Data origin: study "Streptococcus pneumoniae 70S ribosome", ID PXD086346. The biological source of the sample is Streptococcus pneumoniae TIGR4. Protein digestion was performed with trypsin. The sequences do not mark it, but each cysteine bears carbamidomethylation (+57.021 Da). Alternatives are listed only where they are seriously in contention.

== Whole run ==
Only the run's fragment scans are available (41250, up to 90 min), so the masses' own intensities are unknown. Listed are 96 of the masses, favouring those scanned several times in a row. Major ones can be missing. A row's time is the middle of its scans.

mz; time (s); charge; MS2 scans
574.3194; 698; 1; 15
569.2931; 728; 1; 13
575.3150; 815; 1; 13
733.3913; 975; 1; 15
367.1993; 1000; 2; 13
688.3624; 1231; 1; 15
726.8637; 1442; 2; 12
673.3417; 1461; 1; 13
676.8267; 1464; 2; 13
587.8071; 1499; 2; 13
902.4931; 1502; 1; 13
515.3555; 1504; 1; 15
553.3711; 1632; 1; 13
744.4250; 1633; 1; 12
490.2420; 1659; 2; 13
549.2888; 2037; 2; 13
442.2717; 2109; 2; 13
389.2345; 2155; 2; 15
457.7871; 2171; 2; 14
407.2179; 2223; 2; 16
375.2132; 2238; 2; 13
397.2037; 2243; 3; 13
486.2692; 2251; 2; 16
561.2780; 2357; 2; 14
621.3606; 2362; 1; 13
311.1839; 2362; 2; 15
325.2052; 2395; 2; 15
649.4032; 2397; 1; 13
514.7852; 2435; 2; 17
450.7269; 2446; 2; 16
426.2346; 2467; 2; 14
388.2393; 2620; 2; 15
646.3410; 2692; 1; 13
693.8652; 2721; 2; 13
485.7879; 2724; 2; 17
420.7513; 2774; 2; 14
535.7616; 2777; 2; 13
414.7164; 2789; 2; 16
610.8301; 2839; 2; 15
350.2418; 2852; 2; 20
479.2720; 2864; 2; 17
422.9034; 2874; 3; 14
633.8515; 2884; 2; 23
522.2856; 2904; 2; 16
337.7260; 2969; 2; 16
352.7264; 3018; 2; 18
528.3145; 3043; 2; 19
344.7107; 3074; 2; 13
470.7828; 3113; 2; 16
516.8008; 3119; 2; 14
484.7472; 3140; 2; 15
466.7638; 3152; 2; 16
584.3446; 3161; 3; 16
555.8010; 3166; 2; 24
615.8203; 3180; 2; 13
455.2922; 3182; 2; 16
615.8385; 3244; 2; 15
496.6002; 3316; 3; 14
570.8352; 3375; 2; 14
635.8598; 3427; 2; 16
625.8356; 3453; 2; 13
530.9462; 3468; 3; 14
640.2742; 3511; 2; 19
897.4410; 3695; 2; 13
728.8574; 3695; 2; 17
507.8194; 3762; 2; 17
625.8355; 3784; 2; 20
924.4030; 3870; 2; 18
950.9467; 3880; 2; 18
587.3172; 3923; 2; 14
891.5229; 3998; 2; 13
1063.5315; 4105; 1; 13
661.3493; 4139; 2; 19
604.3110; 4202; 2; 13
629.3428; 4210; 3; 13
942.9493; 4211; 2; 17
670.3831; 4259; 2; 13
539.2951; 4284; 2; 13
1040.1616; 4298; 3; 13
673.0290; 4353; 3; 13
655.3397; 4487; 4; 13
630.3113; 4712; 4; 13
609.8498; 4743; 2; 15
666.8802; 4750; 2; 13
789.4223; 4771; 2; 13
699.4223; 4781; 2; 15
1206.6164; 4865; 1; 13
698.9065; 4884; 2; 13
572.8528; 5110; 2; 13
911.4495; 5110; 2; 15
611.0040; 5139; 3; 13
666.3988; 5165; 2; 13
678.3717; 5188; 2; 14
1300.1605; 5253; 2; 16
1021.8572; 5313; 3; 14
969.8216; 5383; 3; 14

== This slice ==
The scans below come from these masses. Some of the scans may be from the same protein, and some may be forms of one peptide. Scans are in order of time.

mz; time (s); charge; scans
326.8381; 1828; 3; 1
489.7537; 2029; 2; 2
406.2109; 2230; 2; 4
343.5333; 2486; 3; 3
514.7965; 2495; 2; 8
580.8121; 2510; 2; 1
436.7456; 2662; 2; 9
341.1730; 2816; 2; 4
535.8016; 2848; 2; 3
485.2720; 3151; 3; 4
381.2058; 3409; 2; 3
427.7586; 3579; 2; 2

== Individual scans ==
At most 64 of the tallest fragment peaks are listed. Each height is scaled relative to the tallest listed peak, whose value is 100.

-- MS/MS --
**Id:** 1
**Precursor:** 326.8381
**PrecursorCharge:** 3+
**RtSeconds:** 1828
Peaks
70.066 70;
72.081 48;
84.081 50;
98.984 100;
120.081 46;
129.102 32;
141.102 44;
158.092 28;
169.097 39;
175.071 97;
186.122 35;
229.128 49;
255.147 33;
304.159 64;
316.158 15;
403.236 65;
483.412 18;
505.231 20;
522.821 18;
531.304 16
Ranking:
* KGDFGAVER, 0.99
Assigned peaks: [(403.236, "y(3)"), (304.159, "y(2)"), (84.081, "imm(K-17)"), (229.128, "y(4)-17^2"), (72.081, "imm(V)"), (120.081, "imm(F)"), (169.097, "b(2)-17"), (186.122, "b(2)"), (158.092, "y(1)-17"), (505.231, "b(5)")]

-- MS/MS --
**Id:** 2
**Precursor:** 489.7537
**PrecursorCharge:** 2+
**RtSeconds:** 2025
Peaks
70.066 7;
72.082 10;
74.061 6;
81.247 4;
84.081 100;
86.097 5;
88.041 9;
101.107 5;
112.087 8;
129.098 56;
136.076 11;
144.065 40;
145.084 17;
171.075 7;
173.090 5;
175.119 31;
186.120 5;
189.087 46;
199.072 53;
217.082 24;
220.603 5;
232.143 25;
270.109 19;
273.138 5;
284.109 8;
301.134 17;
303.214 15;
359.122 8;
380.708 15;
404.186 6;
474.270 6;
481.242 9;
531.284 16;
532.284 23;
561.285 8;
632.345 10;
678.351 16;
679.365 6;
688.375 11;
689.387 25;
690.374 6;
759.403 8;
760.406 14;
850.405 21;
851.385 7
Ranking:
* KGDFGAVER, 0.99
Assigned peaks: [(84.081, "imm(K-17)"), (175.119, "y(1)"), (850.405, "y(8)"), (678.351, "y(6)"), (531.284, "y(5)"), (72.082, "imm(V)"), (481.242, "precursor-17^2"), (112.087, "imm(R-17)"), (474.270, "y(4)"), (186.120, "b(2)"), (101.107, "a(1)")]

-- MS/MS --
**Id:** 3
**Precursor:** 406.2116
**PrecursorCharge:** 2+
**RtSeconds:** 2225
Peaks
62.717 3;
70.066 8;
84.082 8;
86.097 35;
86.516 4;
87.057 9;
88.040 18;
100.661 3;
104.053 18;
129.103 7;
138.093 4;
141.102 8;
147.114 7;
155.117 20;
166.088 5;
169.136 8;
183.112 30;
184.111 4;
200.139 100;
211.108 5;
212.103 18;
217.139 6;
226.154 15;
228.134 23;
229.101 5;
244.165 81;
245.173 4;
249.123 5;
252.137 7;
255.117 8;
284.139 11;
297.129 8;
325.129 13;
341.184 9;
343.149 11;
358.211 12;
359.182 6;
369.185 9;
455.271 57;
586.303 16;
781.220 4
Ranking: no peptide assigned

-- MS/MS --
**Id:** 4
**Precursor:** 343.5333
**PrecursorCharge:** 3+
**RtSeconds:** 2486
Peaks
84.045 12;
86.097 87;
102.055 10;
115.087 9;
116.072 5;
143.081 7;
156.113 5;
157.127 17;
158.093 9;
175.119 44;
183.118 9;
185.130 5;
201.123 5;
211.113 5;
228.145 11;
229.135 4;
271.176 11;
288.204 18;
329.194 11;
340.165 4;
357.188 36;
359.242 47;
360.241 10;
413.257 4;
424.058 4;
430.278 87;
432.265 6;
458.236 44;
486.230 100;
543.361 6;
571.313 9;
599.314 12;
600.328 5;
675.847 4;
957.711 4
Ranking:
* RAEEIAALR, 0.99
Assigned peaks: [(486.230, "b(4)"), (86.097, "imm(L/I)"), (430.278, "y(4)"), (359.242, "y(3)"), (458.236, "a(4)"), (175.119, "y(1)"), (357.188, "b(3)"), (288.204, "y(2)"), (84.045, "imm(E-18)"), (599.314, "b(5)"), (228.145, "b(2)"), (271.176, "y(2)-17"), (329.194, "a(3)"), (102.055, "imm(E)"), (115.087, "AA-28 internal"), (158.093, "y(1)-17"), (143.081, "AA internal"), (543.361, "y(5)"), (185.130, "IA internal"), (340.165, "b(3)-17")]

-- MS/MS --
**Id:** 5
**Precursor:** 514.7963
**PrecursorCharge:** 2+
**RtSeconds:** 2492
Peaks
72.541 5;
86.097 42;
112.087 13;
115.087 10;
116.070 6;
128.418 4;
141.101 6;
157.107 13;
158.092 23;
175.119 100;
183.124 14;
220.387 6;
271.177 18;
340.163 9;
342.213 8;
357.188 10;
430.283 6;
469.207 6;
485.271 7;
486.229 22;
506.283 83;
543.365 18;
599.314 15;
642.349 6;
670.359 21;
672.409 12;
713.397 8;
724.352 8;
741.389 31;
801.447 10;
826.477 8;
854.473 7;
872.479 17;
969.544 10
Same neutral mass as scan 4, at another charge and at about the same time. The peaks in common include scan 4's b(3), b(4), b(5), y(1), y(4) and y(5).
Ranking:
* RAEEIAALR, 0.99
Assigned peaks: [(175.119, "y(1)"), (506.283, "precursor-17^2"), (86.097, "imm(L/I)"), (741.389, "b(7)"), (158.092, "y(1)-17"), (486.229, "b(4)"), (670.359, "b(6)"), (271.177, "y(2)-17"), (543.365, "y(5)"), (872.479, "y(8)"), (599.314, "b(5)"), (112.087, "imm(R-17)"), (157.107, "y(1)-18"), (672.409, "y(6)"), (801.447, "y(7)"), (357.188, "b(3)"), (340.163, "b(3)-17"), (826.477, "a(8)"), (713.397, "a(7)"), (342.213, "y(3)-17"), (724.352, "b(7)-17"), (854.473, "b(8)"), (430.283, "y(4)"), (469.207, "b(4)-17")]

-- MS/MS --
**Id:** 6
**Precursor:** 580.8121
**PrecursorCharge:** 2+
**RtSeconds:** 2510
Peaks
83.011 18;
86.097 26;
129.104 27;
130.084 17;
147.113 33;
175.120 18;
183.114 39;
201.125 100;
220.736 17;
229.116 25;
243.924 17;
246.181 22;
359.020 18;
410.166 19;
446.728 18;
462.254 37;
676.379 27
Ranking:
* EVAGQTLSEVK, 0.99
Assigned peaks: [(201.125, "a(2)"), (462.254, "y(4)"), (147.113, "y(1)"), (676.379, "y(6)"), (86.097, "imm(L/I)"), (229.116, "b(2)"), (246.181, "y(2)"), (130.084, "y(1)-17")]

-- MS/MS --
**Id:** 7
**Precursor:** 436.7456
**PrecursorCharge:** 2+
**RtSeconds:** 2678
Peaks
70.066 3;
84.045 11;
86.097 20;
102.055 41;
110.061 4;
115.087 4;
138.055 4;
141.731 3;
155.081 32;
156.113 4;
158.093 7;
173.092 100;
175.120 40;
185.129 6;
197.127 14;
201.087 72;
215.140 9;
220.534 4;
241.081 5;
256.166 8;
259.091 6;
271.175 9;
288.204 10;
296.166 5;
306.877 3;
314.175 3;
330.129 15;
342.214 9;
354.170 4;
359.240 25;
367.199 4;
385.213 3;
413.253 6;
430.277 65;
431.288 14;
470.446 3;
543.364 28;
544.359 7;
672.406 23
Against scan 5, this peptide measures about 156.10 Da lighter. Recurring here: scan 5's y(1), y(4), y(5) and y(6). Moved by the same mass: scan 5's b(3) to 201.087 (b(2) here), b(4) to 330.129 (b(3) here).
Ranking:
* AEEIAALR, 0.95
Assigned peaks: [(173.092, "a(2)"), (201.087, "b(2)"), (430.277, "y(4)"), (102.055, "imm(E)"), (175.120, "y(1)"), (543.364, "y(5)"), (359.240, "y(3)"), (672.406, "y(6)"), (86.097, "imm(L/I)"), (330.129, "b(3)"), (84.045, "imm(E-18)"), (288.204, "y(2)"), (271.175, "y(2)-17"), (342.214, "y(3)-17"), (256.166, "IAA internal"), (158.093, "y(1)-17"), (259.091, "EE internal"), (413.253, "y(4)-17"), (185.129, "IA internal"), (241.081, "EE-18 internal")]

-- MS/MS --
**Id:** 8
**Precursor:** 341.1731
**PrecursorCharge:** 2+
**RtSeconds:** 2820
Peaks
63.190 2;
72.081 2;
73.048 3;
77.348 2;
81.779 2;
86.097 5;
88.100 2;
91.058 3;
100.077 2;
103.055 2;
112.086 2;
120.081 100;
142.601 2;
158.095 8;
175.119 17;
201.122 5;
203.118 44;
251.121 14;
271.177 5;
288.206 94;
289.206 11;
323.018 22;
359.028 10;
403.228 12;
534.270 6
Ranking: unidentified

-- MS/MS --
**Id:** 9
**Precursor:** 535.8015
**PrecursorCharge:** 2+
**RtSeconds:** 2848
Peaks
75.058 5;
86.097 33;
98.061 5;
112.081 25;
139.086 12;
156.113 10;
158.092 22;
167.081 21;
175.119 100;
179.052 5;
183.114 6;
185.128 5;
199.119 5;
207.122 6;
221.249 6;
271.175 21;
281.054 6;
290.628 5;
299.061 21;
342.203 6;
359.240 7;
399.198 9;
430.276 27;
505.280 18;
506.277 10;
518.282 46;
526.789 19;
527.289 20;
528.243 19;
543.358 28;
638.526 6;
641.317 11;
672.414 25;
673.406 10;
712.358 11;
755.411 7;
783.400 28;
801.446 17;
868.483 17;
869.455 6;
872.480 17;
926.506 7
Against scan 4, this peptide measures about 42.01 Da heavier. The peaks in common include scan 4's y(1), y(3), y(4) and y(5). Moved by the same mass: scan 4's b(3) to 399.198, b(4) to 528.243, b(5) to 641.317.
Ranking:
* (+42.01)-RAEEIAALR, 0.90
Assigned peaks: [(175.119, "y(1)"), (86.097, "imm(L/I)"), (543.358, "y(5)"), (783.400, "b(7)"), (430.276, "y(4)"), (158.092, "y(1)-17"), (271.175, "y(2)-17"), (527.289, "precursor-17^2"), (528.243, "b(4)"), (526.789, "precursor-18^2"), (872.480, "y(8)"), (801.446, "y(7)"), (712.358, "b(6)"), (641.317, "b(5)"), (399.198, "b(3)"), (359.240, "y(3)"), (185.128, "IA internal"), (199.119, "b(1)")]

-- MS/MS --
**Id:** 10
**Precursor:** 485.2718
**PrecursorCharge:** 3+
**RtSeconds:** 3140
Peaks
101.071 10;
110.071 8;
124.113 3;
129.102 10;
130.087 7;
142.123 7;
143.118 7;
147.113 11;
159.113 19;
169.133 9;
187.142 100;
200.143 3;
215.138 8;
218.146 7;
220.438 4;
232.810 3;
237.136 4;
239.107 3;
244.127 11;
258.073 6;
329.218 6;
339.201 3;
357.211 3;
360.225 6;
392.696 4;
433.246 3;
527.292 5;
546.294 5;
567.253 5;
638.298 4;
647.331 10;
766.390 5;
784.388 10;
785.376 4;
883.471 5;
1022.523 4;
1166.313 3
Ranking:
* TISVGLVHTADAAAK, 0.99
Assigned peaks: [(187.142, "a(2)"), (244.127, "SVG internal"), (147.113, "y(1)"), (784.388, "y(8)"), (129.102, "y(1)-18"), (647.331, "y(7)"), (215.138, "b(2)"), (110.071, "imm(H)"), (130.087, "y(1)-17"), (218.146, "y(2)"), (360.225, "y(4)"), (546.294, "y(6)"), (883.471, "y(9)"), (527.292, "y(11)^2"), (766.390, "y(8)-18"), (392.696, "y(8)^2"), (237.136, "VH internal"), (357.211, "ISVG internal")]

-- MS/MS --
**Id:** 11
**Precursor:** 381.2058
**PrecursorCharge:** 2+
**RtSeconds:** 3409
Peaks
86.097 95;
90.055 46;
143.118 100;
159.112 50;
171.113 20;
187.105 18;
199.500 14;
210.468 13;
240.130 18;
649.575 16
Ranking:
* GISVSDLA, 0.40
Assigned peaks: [(143.118, "a(2)"), (86.097, "imm(L/I)"), (90.055, "y(1)"), (171.113, "b(2)"), (240.130, "b(3)-18")]

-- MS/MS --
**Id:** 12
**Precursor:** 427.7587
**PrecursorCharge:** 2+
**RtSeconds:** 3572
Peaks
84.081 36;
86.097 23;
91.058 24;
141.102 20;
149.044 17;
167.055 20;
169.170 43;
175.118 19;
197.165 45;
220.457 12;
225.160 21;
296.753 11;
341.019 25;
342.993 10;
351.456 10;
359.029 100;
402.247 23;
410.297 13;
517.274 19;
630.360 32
Ranking: no reliable match

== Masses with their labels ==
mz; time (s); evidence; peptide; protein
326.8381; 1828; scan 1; KGDFGAVER; manM
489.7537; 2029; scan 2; KGDFGAVER; manM
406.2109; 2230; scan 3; no label; -
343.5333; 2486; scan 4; RAEEIAALR; rpsE
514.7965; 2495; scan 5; RAEEIAALR; rpsE
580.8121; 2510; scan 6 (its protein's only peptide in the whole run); EVAGQTLSEVK; trpS (rests on one peptide)
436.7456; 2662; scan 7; AEEIAALR; rpsE
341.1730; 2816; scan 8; no label; -
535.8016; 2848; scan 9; (+42.01)-RAEEIAALR; rpsE
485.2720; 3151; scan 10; TISVGLVHTADAAAK; manM
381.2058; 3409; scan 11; GISVSDLA (only a guess); rpsE, if the peptide is right
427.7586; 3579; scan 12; no label; -

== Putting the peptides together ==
- Scans 1, 2 and 10: 2 peptides of PTS system, mannose-specific IIC component (manM, A0A0H2UNA0). These scans cover residues 117-140 of its 267 residues.
- Scans 4, 5, 7 and 9: 2 peptides of Small ribosomal subunit protein uS5 (rpsE, P66581). These scans cover residues 148-156 of its 164 residues. Scan 11 may belong here too.